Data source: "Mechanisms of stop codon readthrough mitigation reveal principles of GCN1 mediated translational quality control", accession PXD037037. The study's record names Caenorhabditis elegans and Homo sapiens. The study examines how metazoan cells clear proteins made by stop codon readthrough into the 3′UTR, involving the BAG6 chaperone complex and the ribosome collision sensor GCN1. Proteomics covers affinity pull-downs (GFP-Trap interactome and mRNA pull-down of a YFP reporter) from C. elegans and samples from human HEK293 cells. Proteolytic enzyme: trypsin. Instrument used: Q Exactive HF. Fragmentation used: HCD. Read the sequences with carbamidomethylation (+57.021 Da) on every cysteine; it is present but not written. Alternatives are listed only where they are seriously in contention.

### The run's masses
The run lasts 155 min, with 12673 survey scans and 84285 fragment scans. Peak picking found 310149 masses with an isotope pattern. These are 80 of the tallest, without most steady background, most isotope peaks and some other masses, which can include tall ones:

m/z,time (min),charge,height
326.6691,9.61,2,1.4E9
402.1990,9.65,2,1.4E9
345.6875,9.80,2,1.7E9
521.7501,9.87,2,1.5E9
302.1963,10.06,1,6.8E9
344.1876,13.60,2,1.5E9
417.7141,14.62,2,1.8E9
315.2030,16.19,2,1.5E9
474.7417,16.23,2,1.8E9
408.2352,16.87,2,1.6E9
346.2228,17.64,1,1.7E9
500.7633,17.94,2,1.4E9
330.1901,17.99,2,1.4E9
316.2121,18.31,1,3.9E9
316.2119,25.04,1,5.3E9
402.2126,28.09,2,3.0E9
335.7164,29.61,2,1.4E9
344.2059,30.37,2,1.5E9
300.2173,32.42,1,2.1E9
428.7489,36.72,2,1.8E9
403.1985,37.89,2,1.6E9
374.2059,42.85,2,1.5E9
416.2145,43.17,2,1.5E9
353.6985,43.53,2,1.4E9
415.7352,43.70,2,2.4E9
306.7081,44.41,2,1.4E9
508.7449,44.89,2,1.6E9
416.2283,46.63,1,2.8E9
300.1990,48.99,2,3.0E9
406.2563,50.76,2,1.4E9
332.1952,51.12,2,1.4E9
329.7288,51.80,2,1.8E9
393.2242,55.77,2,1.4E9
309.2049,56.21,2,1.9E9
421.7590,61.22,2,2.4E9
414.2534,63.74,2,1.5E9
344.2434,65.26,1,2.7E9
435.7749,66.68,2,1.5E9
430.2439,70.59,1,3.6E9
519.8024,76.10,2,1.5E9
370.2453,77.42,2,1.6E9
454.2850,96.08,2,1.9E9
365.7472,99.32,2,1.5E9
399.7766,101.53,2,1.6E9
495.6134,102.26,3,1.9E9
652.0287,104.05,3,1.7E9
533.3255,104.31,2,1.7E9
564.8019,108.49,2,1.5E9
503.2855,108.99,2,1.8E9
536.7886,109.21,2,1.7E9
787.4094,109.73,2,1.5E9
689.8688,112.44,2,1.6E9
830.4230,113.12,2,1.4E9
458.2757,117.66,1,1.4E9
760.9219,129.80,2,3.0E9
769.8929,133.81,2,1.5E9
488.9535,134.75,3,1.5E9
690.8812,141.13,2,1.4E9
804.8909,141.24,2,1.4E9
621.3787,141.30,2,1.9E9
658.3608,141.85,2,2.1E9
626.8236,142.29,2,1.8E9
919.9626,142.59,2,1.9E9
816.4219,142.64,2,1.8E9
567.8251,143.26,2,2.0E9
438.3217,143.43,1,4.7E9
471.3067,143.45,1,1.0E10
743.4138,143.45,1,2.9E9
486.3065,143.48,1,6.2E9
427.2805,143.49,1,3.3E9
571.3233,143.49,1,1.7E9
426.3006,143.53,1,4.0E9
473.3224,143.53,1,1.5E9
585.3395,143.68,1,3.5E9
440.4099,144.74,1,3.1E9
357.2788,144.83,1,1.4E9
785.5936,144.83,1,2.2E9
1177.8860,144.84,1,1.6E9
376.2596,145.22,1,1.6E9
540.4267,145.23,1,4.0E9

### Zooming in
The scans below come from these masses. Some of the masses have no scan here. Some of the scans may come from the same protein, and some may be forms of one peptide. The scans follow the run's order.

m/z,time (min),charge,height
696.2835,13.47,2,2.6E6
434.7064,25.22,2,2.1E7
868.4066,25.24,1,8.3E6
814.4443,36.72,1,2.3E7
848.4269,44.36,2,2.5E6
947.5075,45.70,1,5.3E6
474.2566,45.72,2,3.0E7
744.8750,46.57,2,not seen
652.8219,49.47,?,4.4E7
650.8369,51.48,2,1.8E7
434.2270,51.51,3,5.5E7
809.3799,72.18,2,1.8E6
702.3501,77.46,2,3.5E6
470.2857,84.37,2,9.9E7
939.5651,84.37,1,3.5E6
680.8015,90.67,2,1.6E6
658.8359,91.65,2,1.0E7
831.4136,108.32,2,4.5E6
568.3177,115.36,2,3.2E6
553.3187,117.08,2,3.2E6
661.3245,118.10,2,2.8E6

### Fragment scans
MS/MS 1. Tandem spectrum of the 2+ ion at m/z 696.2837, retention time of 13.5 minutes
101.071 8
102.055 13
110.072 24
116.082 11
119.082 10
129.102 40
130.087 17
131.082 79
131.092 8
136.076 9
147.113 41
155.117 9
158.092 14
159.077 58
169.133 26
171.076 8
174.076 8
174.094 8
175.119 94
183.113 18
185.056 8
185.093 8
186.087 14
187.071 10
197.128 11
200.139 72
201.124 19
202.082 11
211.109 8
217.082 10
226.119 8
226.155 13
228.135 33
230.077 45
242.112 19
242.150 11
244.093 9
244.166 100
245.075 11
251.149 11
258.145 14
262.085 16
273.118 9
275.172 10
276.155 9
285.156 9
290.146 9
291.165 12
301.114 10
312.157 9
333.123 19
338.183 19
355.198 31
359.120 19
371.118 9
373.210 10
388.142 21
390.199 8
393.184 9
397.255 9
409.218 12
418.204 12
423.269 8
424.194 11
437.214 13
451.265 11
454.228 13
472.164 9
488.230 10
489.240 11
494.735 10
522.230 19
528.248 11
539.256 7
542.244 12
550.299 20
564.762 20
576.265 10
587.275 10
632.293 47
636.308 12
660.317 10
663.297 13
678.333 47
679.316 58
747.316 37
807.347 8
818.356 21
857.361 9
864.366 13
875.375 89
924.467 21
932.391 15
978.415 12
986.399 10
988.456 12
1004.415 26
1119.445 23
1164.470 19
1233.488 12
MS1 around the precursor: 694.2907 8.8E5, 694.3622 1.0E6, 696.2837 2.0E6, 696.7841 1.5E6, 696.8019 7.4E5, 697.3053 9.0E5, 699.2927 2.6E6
Candidates:
#1 SANDEGADGSDEPK | secure
Peak identities: immonium E 102.055; y1-H2O 129.102; y1-NH3 130.087; a2 131.082; y1 147.113; b2 159.077; y2-H2O 226.155; internal GAD 244.093; y2 244.166; b3 273.118; internal AND 301.114; y3-H2O 355.198; internal NDE 359.120; b4-NH3 371.118; y3 373.210; b4 388.142; y4 488.230; y6 632.293; y7 747.316; y8 818.356; y9-H2O 857.361; y9 875.375; y10-H2O 986.399; y10 1004.415; y11 1119.445; y12 1233.488

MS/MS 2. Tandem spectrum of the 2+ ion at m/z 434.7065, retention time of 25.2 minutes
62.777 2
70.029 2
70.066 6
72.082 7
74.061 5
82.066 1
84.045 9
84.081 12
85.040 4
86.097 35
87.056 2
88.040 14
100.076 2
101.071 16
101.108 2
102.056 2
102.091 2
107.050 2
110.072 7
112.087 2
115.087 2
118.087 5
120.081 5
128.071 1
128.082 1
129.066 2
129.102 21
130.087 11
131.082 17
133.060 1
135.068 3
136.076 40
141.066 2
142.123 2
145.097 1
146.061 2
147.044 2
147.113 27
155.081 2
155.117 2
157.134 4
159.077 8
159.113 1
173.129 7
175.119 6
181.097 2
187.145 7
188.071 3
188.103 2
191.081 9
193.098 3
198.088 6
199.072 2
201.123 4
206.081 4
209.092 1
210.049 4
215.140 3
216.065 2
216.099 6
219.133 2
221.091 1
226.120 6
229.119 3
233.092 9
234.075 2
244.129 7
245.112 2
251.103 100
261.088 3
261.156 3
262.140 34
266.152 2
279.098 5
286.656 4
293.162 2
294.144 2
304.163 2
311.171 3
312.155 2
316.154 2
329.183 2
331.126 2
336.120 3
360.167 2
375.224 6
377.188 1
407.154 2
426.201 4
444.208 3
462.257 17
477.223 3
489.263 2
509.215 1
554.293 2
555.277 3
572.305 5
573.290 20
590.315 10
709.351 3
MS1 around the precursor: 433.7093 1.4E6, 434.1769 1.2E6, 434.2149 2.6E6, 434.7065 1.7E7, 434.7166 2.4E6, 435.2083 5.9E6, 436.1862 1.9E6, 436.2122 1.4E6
Candidates:
#1 DYQSIDK | probable
Peak identities: immonium Q-NH3 84.045; immonium K-NH3 84.081; immonium L/I 86.097; a1 88.040; immonium Q 101.071; immonium K 101.108; y1-H2O 129.102; y1-NH3 130.087; immonium Y 136.076; y1 147.113; internal SI-CO 173.129; internal QS-CO 188.103; internal QS-H2O 198.088; internal SI 201.123; internal QS 216.099; internal ID 229.119; y2-H2O 244.129; y2-NH3 245.112; a2 251.103; b2-H2O 261.088; y2 262.140; b2 279.098; y5-H2O++ 286.656; internal QSI-H2O 311.171; internal QSI 329.183; y3 375.224; b3 407.154; internal QSID 444.208; y4 462.257; y5-H2O 572.305; y5-NH3 573.290; y5 590.315

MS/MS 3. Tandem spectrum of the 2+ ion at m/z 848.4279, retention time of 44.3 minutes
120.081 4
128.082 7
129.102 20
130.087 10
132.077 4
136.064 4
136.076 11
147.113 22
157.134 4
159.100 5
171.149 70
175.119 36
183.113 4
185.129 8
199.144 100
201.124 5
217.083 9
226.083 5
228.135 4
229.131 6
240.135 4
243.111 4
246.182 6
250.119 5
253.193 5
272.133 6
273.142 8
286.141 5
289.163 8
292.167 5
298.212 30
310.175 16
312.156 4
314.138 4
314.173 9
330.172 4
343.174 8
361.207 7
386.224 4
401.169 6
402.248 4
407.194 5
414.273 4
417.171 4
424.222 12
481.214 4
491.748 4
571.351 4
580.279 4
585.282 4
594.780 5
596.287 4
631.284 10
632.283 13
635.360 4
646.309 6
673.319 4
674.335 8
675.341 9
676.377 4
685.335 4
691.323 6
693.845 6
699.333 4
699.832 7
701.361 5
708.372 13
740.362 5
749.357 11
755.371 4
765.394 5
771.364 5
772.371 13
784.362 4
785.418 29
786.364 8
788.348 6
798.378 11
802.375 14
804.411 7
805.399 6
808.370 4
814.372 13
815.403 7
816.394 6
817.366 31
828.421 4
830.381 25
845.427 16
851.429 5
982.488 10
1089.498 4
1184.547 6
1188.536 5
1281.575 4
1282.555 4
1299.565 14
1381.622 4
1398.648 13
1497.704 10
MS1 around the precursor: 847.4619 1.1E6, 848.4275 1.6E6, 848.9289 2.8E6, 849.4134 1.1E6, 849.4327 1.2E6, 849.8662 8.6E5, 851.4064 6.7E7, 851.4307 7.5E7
Candidates:
#1 VVVVDSDHHGNINYK | secure
Peak identities: y1-H2O 129.102; y1-NH3 130.087; immonium Y 136.076; y1 147.113; a2 171.149; b2 199.144; internal NI 228.135; y2-H2O 292.167; b3 298.212; y2 310.175; internal VVD 314.173; y3-NH3 407.194; y3 424.222; y8++ 491.748; b11++ 580.279; b13-NH3++ 685.335; y12-NH3++ 691.323; b13++ 693.845; y12++ 699.832; y6 708.372; y13-H2O++ 740.362; y13++ 749.357; y7 845.427; b8 851.429; y8 982.488; y10 1184.547; y11-H2O 1281.575; y11-NH3 1282.555; y11 1299.565; y12-NH3 1381.622; y12 1398.648; y13 1497.704

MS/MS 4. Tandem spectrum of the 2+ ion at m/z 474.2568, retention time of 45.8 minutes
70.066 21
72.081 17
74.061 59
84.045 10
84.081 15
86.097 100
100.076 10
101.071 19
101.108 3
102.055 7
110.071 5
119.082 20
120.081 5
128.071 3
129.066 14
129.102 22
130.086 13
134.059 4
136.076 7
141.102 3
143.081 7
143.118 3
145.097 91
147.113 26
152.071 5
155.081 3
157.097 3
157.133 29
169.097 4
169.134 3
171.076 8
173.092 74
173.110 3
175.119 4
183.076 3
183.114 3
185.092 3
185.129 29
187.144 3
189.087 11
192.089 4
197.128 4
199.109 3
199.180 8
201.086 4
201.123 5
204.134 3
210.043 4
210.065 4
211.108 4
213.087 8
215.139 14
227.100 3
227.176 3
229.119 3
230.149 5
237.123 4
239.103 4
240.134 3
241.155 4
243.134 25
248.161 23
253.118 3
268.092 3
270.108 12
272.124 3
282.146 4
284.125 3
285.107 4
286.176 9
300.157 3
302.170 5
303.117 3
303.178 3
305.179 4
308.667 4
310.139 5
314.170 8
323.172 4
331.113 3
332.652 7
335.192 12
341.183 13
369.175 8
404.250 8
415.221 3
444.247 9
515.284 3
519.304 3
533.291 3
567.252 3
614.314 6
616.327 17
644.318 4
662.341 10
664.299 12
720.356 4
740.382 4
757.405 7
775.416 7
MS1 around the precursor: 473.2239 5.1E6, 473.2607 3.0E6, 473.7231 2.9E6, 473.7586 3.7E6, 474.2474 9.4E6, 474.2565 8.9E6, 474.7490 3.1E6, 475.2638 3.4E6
Candidates:
#1 TALETAVDK | probable
Peak identities: immonium V 72.081; a1 74.061; immonium E-H2O 84.045; immonium K-NH3 84.081; immonium L/I 86.097; immonium K 101.108; immonium E 102.055; y1-H2O 129.102; y1-NH3 130.086; a2 145.097; y1 147.113; b2-H2O 155.081; internal AL-CO 157.133; b2 173.092; internal AL 185.129; internal LE-CO 215.139; internal LE 243.134; b3 286.176; internal ALE 314.170; b4 415.221; y5-H2O 515.284; y5 533.291; y6-H2O 644.318; y6 662.341; y7-H2O 757.405; y7 775.416

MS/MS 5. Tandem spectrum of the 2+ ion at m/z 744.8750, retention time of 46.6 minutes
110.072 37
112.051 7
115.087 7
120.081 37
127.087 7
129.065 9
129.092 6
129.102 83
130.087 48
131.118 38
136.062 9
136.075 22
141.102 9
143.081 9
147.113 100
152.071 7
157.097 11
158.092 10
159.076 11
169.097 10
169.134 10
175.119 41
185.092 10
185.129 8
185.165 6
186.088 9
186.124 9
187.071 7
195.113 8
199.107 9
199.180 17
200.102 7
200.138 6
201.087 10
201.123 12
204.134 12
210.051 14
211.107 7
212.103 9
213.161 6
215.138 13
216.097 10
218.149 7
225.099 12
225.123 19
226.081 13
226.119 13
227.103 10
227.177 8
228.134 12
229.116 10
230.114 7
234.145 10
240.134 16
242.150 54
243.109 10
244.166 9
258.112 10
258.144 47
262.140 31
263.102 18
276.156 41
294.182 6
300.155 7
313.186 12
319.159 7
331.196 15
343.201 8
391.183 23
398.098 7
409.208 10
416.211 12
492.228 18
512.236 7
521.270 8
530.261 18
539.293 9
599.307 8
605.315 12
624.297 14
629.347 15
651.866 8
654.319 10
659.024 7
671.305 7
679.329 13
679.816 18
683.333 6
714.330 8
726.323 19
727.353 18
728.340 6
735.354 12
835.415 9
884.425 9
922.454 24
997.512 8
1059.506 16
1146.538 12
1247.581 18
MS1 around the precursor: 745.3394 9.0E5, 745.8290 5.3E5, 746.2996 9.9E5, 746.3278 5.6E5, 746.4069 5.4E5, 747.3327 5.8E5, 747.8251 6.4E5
Candidates:
#1 LQTSHSVMLTDEK | secure
Peak identities: immonium H 110.072; y1-H2O 129.102; y1-NH3 130.087; y1 147.113; b2-NH3 225.123; b2 242.150; y2-H2O 258.144; y2 276.156; b3 343.201; y3 391.183; y7-H2O++ 409.208; y4 492.228; y9++ 530.261; y5 605.315; y11++ 624.297; b6 654.319; y12-H2O++ 679.329; y12-NH3++ 679.816; y7 835.415; b8 884.425; y8 922.454; b9 997.512; y9 1059.506; y10 1146.538; y11 1247.581

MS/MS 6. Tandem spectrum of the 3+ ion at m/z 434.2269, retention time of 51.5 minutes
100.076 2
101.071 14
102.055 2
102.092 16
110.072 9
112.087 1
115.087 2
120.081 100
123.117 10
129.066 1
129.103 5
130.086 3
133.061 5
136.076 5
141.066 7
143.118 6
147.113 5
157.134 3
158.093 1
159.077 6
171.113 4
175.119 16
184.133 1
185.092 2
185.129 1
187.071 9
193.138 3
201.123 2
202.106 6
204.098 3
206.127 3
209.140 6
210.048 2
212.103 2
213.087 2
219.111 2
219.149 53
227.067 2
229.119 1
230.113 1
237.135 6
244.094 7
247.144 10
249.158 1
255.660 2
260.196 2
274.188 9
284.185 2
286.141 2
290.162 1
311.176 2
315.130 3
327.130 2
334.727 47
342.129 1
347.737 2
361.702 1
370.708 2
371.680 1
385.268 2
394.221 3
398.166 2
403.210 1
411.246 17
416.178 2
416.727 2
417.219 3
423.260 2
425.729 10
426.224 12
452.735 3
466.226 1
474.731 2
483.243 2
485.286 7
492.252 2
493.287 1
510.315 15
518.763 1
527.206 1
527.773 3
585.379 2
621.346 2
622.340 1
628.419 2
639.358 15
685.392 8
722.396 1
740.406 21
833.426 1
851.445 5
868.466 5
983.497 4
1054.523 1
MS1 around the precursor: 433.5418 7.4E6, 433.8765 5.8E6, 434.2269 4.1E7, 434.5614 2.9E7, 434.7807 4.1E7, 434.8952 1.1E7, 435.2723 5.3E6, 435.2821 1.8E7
Candidates:
#1 FVADQTEVHVR | secure
Peak identities: immonium Q 101.071; immonium E 102.055; immonium H 110.072; immonium R-NH3 112.087; immonium F 120.081; internal VA-CO 143.118; y1-NH3 158.093; internal AD-CO 159.077; internal VA 171.113; y1 175.119; internal AD 187.071; internal EV-CO 201.123; y3++ 206.127; internal VH-CO 209.140; internal QT-H2O 212.103; a2 219.149; internal EV 229.119; internal QT 230.113; internal VH 237.135; internal DQ 244.094; b2 247.144; y4++ 255.660; y2 274.188; internal VAD 286.141; y5-H2O++ 311.176; internal ADQ 315.130; y6-H2O++ 361.702; y6++ 370.708; y3-NH3 394.221; y3 411.246; internal ADQT 416.178; y7-H2O++ 425.729; y7-NH3++ 426.224; y8-H2O++ 483.243; y8++ 492.252; y4-NH3 493.287; y4 510.315; y9-H2O++ 518.763; y9++ 527.773; y5-H2O 621.346; y5-NH3 622.340; y5 639.358; y6-H2O 722.396; y6 740.406; y7-NH3 851.445; y7 868.466; y8 983.497; y9 1054.523

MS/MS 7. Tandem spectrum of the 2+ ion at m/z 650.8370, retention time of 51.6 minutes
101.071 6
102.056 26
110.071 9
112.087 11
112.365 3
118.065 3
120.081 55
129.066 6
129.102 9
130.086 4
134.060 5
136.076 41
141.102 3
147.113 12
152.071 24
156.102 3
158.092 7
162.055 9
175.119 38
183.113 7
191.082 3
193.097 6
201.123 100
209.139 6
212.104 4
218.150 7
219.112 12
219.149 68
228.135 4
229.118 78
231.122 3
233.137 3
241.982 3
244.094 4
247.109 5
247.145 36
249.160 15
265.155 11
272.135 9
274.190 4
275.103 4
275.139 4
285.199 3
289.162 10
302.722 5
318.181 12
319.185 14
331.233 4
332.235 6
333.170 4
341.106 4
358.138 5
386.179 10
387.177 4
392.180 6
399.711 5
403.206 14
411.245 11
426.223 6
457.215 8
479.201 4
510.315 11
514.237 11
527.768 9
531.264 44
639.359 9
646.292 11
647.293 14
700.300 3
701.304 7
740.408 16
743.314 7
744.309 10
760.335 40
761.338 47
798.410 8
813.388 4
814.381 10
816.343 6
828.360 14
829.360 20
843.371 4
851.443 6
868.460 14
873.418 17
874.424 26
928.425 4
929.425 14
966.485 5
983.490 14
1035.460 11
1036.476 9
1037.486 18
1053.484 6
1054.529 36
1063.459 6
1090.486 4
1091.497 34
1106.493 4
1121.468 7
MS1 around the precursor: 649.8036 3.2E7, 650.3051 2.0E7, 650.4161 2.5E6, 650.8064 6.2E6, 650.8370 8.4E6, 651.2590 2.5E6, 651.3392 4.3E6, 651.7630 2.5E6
Same neutral mass as scan 6, at another charge and at about the same time. The peaks in common include that scan's y3, y4, y5, y6, y7, y8, y9 and y9++.
Candidates:
#1 FVADQTEVHVR | secure
Peak identities: immonium Q 101.071; immonium E 102.056; immonium H 110.071; immonium R-NH3 112.087; immonium F 120.081; y1-NH3 158.092; y1 175.119; a2 219.149; b2 247.145; y2 274.190; b3 318.181; y3 411.245; y7-NH3++ 426.223; y4 510.315; y9++ 527.768; y5 639.359; y6 740.408; y7-NH3 851.443; y7 868.460; y8 983.490; y9 1054.529

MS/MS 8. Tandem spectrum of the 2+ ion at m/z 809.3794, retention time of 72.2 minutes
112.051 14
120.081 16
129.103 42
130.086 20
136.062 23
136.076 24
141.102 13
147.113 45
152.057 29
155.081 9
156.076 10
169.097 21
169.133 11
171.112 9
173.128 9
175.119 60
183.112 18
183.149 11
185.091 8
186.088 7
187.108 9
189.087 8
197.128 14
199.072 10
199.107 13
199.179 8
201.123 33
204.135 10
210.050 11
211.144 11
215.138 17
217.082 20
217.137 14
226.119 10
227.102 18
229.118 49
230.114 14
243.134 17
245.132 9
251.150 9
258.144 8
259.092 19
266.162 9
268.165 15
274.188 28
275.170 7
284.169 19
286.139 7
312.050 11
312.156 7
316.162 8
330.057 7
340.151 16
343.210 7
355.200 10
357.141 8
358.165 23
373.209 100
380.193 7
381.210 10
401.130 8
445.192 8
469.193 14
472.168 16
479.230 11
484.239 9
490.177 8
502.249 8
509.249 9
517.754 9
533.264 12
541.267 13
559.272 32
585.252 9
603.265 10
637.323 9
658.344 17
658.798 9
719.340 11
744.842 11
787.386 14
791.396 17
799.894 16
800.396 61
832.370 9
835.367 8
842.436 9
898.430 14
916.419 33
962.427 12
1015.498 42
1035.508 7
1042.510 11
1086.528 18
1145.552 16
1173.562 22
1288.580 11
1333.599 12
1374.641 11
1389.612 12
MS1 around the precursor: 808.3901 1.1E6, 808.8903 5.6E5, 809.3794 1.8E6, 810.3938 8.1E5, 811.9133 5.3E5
Candidates:
#1 IDTDSAVEEVGEPEK | secure
Peak identities: y1-H2O 129.103; y1-NH3 130.086; y1 147.113; a2 201.123; b2 229.118; y2-H2O 258.144; internal EVG 286.139; b3-H2O 312.156; y3-H2O 355.200; y3 373.209; b4 445.192; y4-H2O 484.239; y4 502.249; y5-H2O 541.267; y5 559.272; b6-H2O 585.252; b6 603.265; y6 658.344; y7 787.386; y8-H2O 898.430; y8 916.419; y9 1015.498; y10 1086.528; y11 1173.562; y12 1288.580

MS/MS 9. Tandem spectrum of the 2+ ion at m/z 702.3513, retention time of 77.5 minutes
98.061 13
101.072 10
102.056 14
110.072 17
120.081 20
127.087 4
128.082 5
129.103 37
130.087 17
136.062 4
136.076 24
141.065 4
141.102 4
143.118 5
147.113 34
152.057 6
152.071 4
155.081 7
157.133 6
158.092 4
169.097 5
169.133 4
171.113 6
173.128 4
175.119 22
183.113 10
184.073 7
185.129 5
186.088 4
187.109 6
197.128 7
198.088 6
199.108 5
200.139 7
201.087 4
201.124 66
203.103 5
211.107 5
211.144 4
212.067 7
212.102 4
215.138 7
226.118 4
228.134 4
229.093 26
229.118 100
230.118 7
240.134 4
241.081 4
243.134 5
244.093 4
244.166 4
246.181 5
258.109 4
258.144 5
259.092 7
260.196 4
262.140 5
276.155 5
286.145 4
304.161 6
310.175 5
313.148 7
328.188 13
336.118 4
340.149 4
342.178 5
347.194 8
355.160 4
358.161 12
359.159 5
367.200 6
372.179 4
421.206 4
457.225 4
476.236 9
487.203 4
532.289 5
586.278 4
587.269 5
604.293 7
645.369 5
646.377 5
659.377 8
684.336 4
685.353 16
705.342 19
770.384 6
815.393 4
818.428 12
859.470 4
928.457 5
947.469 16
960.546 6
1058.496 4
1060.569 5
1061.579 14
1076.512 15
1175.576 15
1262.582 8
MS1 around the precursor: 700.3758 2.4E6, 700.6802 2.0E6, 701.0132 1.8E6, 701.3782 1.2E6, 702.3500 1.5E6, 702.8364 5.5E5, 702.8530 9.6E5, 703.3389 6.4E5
Candidates:
#1 VEVEELTQEAEK | secure
Peak identities: immonium Q 101.072; immonium E 102.056; y1-H2O 129.103; y1-NH3 130.087; y1 147.113; a2 201.124; b2-H2O 211.107; b2 229.118; y2-H2O 258.144; y2 276.155; b3-H2O 310.175; b3 328.188; internal EVE-H2O 340.149; y3 347.194; internal EVE 358.161; internal TQE 359.159; internal EEL 372.179; b4 457.225; y4 476.236; internal EVEE 487.203; b5 586.278; y5-NH3 587.269; y5 604.293; y6 705.342; y7 818.428; b8 928.457; y8 947.469; y9-H2O 1058.496; y9 1076.512; y10 1175.576

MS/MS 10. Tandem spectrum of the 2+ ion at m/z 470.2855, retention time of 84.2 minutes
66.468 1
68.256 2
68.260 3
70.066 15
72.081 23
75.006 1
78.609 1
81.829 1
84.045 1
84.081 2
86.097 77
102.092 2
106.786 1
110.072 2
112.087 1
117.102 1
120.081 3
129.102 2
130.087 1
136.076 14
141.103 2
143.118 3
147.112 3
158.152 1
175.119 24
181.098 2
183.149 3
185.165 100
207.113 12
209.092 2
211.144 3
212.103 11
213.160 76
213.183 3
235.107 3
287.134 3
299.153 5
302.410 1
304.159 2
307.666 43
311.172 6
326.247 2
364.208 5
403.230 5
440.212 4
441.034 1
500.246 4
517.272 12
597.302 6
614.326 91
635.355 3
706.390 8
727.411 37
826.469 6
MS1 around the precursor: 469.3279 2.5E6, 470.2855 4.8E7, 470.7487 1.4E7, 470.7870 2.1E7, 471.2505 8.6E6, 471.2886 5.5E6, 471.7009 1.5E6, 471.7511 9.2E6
Candidates:
#1 LVLPNVER | secure
Peak identities: immonium P 70.066; immonium V 72.081; immonium E-H2O 84.045; immonium L/I 86.097; immonium R-NH3 112.087; y1 175.119; internal LP-CO 183.149; a2 185.165; internal LP 211.144; internal PN 212.103; b2 213.160; y2-NH3 287.134; y5-NH3++ 299.153; y2 304.159; y5++ 307.666; internal PNV 311.172; b3 326.247; y6++ 364.208; y3 403.230; internal PNVE 440.212; y4-NH3 500.246; y4 517.272; y5-NH3 597.302; y5 614.326; y6 727.411

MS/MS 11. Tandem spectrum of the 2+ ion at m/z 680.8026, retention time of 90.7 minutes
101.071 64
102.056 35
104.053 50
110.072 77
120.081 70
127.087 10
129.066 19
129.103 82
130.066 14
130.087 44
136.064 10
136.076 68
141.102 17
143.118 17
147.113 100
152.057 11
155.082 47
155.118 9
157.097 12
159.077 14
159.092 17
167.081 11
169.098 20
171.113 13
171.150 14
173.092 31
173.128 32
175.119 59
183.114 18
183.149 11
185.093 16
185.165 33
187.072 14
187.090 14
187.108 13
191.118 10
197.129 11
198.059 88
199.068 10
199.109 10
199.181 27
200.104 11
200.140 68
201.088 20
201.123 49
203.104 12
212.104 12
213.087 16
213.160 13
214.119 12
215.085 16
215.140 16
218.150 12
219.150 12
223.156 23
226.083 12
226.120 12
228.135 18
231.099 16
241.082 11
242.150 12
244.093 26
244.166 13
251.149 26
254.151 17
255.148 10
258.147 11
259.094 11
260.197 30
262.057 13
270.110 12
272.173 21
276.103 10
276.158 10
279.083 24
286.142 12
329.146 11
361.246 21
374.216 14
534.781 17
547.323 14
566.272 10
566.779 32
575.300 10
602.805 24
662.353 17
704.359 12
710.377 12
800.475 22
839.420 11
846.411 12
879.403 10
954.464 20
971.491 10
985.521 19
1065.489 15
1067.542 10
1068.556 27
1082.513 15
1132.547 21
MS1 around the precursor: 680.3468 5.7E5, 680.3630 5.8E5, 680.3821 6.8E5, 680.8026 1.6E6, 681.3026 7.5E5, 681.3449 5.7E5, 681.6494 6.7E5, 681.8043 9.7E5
Candidates:
#1 MM(+15.99)QDEYWTLK | favoured
#2 M(+15.99)MQDEYWTLK | outside chance
Peak identities (first sequence): immonium Q 101.071; immonium E 102.056; immonium M 104.053; y1-H2O 129.103; y1-NH3 130.087; immonium Y 136.076; y1 147.113; immonium W 159.092; b2-CH4SO 215.085; y2 260.197; b2 279.083; y3 361.246; y4 547.323; y5 710.377; y6 839.420; y7 954.464; y8-NH3 1065.489; y8 1082.513

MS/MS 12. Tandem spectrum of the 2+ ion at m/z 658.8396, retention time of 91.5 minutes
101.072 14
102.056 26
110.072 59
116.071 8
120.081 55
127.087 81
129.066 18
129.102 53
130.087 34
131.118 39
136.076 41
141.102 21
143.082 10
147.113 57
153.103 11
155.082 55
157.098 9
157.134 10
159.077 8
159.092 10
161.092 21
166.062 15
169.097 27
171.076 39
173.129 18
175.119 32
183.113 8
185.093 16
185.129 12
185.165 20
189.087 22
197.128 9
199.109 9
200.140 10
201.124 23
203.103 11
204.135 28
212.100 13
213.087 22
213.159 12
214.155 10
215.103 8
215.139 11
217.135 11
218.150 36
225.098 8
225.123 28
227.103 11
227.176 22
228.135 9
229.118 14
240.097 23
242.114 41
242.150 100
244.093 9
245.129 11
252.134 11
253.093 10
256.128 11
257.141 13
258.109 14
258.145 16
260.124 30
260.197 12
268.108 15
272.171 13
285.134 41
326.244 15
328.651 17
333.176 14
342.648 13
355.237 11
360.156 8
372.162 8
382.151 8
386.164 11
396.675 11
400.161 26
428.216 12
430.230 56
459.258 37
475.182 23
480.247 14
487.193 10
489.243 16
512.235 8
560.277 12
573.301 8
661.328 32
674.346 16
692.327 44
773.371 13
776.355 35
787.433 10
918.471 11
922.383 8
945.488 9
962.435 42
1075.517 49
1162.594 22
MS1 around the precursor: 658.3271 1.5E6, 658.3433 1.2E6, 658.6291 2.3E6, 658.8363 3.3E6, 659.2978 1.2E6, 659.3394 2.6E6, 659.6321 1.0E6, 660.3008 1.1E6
Candidates:
#1 GPPFMITNPNTK | secure
Peak identities: immonium F 120.081; a2 127.087; y1-H2O 129.102; y1-NH3 130.087; y1 147.113; b2 155.082; b3 252.134; y4 459.258; b5-H2O 512.235; y5 573.301; y6 674.346; y7 787.433; y8 918.471; y10 1162.594

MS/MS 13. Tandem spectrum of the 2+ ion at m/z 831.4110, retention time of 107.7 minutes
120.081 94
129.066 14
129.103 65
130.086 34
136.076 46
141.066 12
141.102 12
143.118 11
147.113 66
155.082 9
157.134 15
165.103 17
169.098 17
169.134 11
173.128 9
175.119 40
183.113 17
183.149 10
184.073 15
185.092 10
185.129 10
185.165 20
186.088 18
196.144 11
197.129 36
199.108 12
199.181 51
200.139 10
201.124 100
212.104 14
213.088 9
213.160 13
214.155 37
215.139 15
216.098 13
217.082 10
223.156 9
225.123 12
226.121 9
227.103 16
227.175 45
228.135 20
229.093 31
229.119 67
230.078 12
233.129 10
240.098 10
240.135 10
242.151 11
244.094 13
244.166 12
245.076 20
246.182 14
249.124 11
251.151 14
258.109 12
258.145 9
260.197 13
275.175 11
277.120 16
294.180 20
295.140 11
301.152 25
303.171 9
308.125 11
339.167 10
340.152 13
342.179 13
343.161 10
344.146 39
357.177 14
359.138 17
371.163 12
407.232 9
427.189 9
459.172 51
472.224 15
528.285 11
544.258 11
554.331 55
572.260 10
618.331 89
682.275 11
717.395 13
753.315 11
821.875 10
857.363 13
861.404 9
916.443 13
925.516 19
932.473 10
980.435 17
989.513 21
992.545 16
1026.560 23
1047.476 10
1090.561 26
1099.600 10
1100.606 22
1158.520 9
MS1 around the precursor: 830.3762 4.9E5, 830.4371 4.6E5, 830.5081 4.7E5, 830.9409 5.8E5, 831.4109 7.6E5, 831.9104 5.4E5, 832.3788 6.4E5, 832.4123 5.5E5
Candidates:
#1 DLDDLTGTNVPNM(+15.99)IK | secure
Peak identities: y1-H2O 129.103; y1-NH3 130.086; y1 147.113; a2 201.124; b2 229.119; y2 260.197; b3 344.146; internal PNM(+15.99) 359.138; y3 407.232; b4 459.172; internal PNM(+15.99)I 472.224; a5 544.258; y5-CH4SO 554.331; b5 572.260; y5 618.331; y6 717.395; y9-CH4SO 925.516; y8 932.473; y9 989.513; y10-CH4SO 1026.560; y10 1090.561

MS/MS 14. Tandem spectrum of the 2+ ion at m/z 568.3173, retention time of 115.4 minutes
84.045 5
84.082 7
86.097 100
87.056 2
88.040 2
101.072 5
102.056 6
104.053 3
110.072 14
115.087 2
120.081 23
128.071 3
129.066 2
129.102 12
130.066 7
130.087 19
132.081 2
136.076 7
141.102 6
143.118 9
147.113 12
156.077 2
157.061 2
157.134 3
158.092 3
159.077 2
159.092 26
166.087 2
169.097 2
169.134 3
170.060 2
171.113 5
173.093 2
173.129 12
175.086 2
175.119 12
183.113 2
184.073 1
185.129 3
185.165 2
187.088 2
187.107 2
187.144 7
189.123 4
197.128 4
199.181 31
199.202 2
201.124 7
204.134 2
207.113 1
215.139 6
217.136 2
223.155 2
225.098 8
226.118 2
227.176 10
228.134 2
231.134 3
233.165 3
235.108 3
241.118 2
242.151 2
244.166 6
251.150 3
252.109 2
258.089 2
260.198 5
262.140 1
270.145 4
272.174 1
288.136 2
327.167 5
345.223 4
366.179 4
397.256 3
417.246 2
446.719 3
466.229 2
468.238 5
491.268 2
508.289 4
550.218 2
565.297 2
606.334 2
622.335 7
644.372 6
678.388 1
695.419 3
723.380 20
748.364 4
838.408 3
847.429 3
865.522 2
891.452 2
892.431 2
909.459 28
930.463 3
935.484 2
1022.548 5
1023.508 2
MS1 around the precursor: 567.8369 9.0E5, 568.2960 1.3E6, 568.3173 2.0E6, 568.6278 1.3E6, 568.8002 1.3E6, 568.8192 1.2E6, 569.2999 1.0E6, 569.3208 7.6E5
Candidates:
#1 ILWTNYGLR | secure
Peak identities: immonium L/I 86.097; immonium N 87.056; immonium Y 136.076; internal GL-CO 143.118; y1-NH3 158.092; immonium W 159.092; internal GL 171.113; y1 175.119; a2 199.181; b2 227.176; internal WT 288.136; y3 345.223; y7-NH3++ 446.719; y4 508.289; y5 622.335; y6 723.380; y7-H2O 891.452; y7-NH3 892.431; y7 909.459; y8 1022.548

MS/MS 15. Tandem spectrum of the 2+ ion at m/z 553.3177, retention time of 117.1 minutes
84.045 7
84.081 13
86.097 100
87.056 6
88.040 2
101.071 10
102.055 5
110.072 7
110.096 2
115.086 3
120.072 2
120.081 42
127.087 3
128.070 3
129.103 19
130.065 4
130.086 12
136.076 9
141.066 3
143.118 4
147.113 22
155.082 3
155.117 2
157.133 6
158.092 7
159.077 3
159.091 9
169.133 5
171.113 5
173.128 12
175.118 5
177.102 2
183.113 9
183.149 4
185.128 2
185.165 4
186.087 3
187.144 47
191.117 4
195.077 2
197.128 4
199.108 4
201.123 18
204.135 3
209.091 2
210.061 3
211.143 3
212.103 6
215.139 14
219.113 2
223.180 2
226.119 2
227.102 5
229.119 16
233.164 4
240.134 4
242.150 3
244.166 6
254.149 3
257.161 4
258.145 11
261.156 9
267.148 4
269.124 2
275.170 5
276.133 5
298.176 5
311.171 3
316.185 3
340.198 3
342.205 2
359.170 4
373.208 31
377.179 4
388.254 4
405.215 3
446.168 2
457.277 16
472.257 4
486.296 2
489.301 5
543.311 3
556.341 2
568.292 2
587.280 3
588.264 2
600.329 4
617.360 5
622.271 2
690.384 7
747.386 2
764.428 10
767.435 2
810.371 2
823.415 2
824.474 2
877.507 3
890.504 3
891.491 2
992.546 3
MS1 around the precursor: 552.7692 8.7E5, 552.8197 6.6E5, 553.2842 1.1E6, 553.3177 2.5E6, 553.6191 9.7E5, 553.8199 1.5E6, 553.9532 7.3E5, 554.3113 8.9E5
Candidates:
#1 LDIFQTIQK | secure
Peak identities: immonium Q-NH3 84.045; immonium K-NH3 84.081; immonium L/I 86.097; immonium D 88.040; immonium Q 101.071; immonium F 120.081; y1-H2O 129.103; y1-NH3 130.086; y1 147.113; a2 201.123; b2 229.119; y2-H2O 257.161; y2-NH3 258.145; y2 275.170; b3 342.205; internal FQT-H2O 359.170; internal FQT 377.179; y3 388.254; y4 489.301; y5-NH3 600.329; y5 617.360; y6 764.428; y7 877.507; y8 992.546
Probable co-eluting peptide: TLTVFGIPEK (2+), giving b2 215.139; b3 316.185; y3 373.208; y5 543.311; y6 690.384

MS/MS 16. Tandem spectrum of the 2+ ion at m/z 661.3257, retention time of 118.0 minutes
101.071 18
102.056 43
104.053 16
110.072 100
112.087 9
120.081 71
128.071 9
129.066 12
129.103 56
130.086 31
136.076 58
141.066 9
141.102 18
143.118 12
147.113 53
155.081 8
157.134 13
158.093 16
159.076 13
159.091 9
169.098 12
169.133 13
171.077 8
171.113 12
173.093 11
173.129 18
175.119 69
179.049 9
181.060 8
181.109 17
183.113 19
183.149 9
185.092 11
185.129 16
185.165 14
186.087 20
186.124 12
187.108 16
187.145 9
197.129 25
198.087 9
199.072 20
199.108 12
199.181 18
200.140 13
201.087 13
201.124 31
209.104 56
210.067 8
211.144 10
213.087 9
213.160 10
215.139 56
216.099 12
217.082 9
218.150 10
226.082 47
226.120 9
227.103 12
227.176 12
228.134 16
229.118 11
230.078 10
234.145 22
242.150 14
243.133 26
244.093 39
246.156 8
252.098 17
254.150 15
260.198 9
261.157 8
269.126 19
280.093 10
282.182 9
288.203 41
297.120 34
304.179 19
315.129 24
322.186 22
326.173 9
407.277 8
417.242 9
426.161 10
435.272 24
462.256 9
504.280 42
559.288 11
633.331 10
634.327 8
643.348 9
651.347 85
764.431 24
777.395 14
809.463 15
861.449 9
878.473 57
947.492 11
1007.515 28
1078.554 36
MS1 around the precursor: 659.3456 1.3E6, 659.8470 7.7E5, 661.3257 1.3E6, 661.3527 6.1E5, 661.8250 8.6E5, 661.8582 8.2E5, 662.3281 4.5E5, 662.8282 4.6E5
Candidates:
#1 ENAENIFSELR | secure
Peak identities: a1 102.056; immonium R-NH3 112.087; immonium F 120.081; y1-NH3 158.093; y1 175.119; a2 216.099; b2-H2O 226.082; b2 244.093; y2 288.203; b3-H2O 297.120; b3 315.129; y3 417.242; b4-H2O 426.161; y4 504.280; y5-H2O 633.331; y5 651.347; y6 764.431; y7-NH3 861.449; y7 878.473; y8 1007.515; y9 1078.554

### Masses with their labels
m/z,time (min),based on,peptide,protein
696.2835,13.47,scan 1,SANDEGADGSDEPK,ssb-1
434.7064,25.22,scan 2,DYQSIDK,GyrI-like small molecule binding domain-containing protein (Q7JPE4)
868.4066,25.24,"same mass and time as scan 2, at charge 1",DYQSIDK,GyrI-like small molecule binding domain-containing protein (Q7JPE4)
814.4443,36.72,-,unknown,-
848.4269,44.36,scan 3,VVVVDSDHHGNINYK,gldc-1
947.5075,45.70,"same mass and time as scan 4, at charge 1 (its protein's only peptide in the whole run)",TALETAVDK,C30F2.2 (rests on one peptide)
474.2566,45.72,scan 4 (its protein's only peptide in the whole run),TALETAVDK,C30F2.2 (rests on one peptide)
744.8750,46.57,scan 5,LQTSHSVMLTDEK,mogs-1
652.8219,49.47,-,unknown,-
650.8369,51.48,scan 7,FVADQTEVHVR,ZK686.3
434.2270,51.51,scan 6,FVADQTEVHVR,ZK686.3
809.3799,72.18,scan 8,IDTDSAVEEVGEPEK,FK506-binding protein 5-like (Q20881)
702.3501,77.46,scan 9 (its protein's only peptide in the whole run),VEVEELTQEAEK,LUC7 related splicing factor homolog (H2L0S8) (rests on one peptide)
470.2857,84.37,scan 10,LVLPNVER,GyrI-like small molecule binding domain-containing protein (Q7JPE4)
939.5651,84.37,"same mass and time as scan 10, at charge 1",LVLPNVER,GyrI-like small molecule binding domain-containing protein (Q7JPE4)
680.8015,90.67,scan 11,MM(+15.99)QDEYWTLK (site uncertain),ssb-1
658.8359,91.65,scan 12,GPPFMITNPNTK,ZK686.3
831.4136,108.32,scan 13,DLDDLTGTNVPNM(+15.99)IK,gldc-1
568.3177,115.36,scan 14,ILWTNYGLR,mogs-1
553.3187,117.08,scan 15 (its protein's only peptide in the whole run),LDIFQTIQK,hacd-1 (rests on one peptide)
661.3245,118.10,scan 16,ENAENIFSELR,mogs-1

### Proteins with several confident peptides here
- Scans 1 and 11: 2 peptides of Lupus La protein (ssb-1, O01806). These scans cover residues 183-192 and 365-378 of its 396 residues.
- Scans 2 and 10: 2 peptides of GyrI-like small molecule binding domain-containing protein (CELE_T24H7.9, Q7JPE4). These scans cover residues 127-134 and 199-205 of its 239 residues.
- Scans 3 and 13: 2 peptides of Glycine cleavage system P protein (gldc-1, Q21962). These scans cover residues 53-67 and 642-656 of its 979 residues.
- Scans 5, 14 and 16: 3 peptides of Mannosyl-oligosaccharide glucosidase (mogs-1, Q19426). These scans cover residues 234-246, 678-686 and 735-745 of its 796 residues.
- Scans 6, 7 and 12: 2 peptides of Probable dolichyl-diphosphooligosaccharide--protein glycosyltransferase subunit 3 (ZK686.3, P34669). These scans cover residues 158-168 and 230-241 of its 340 residues.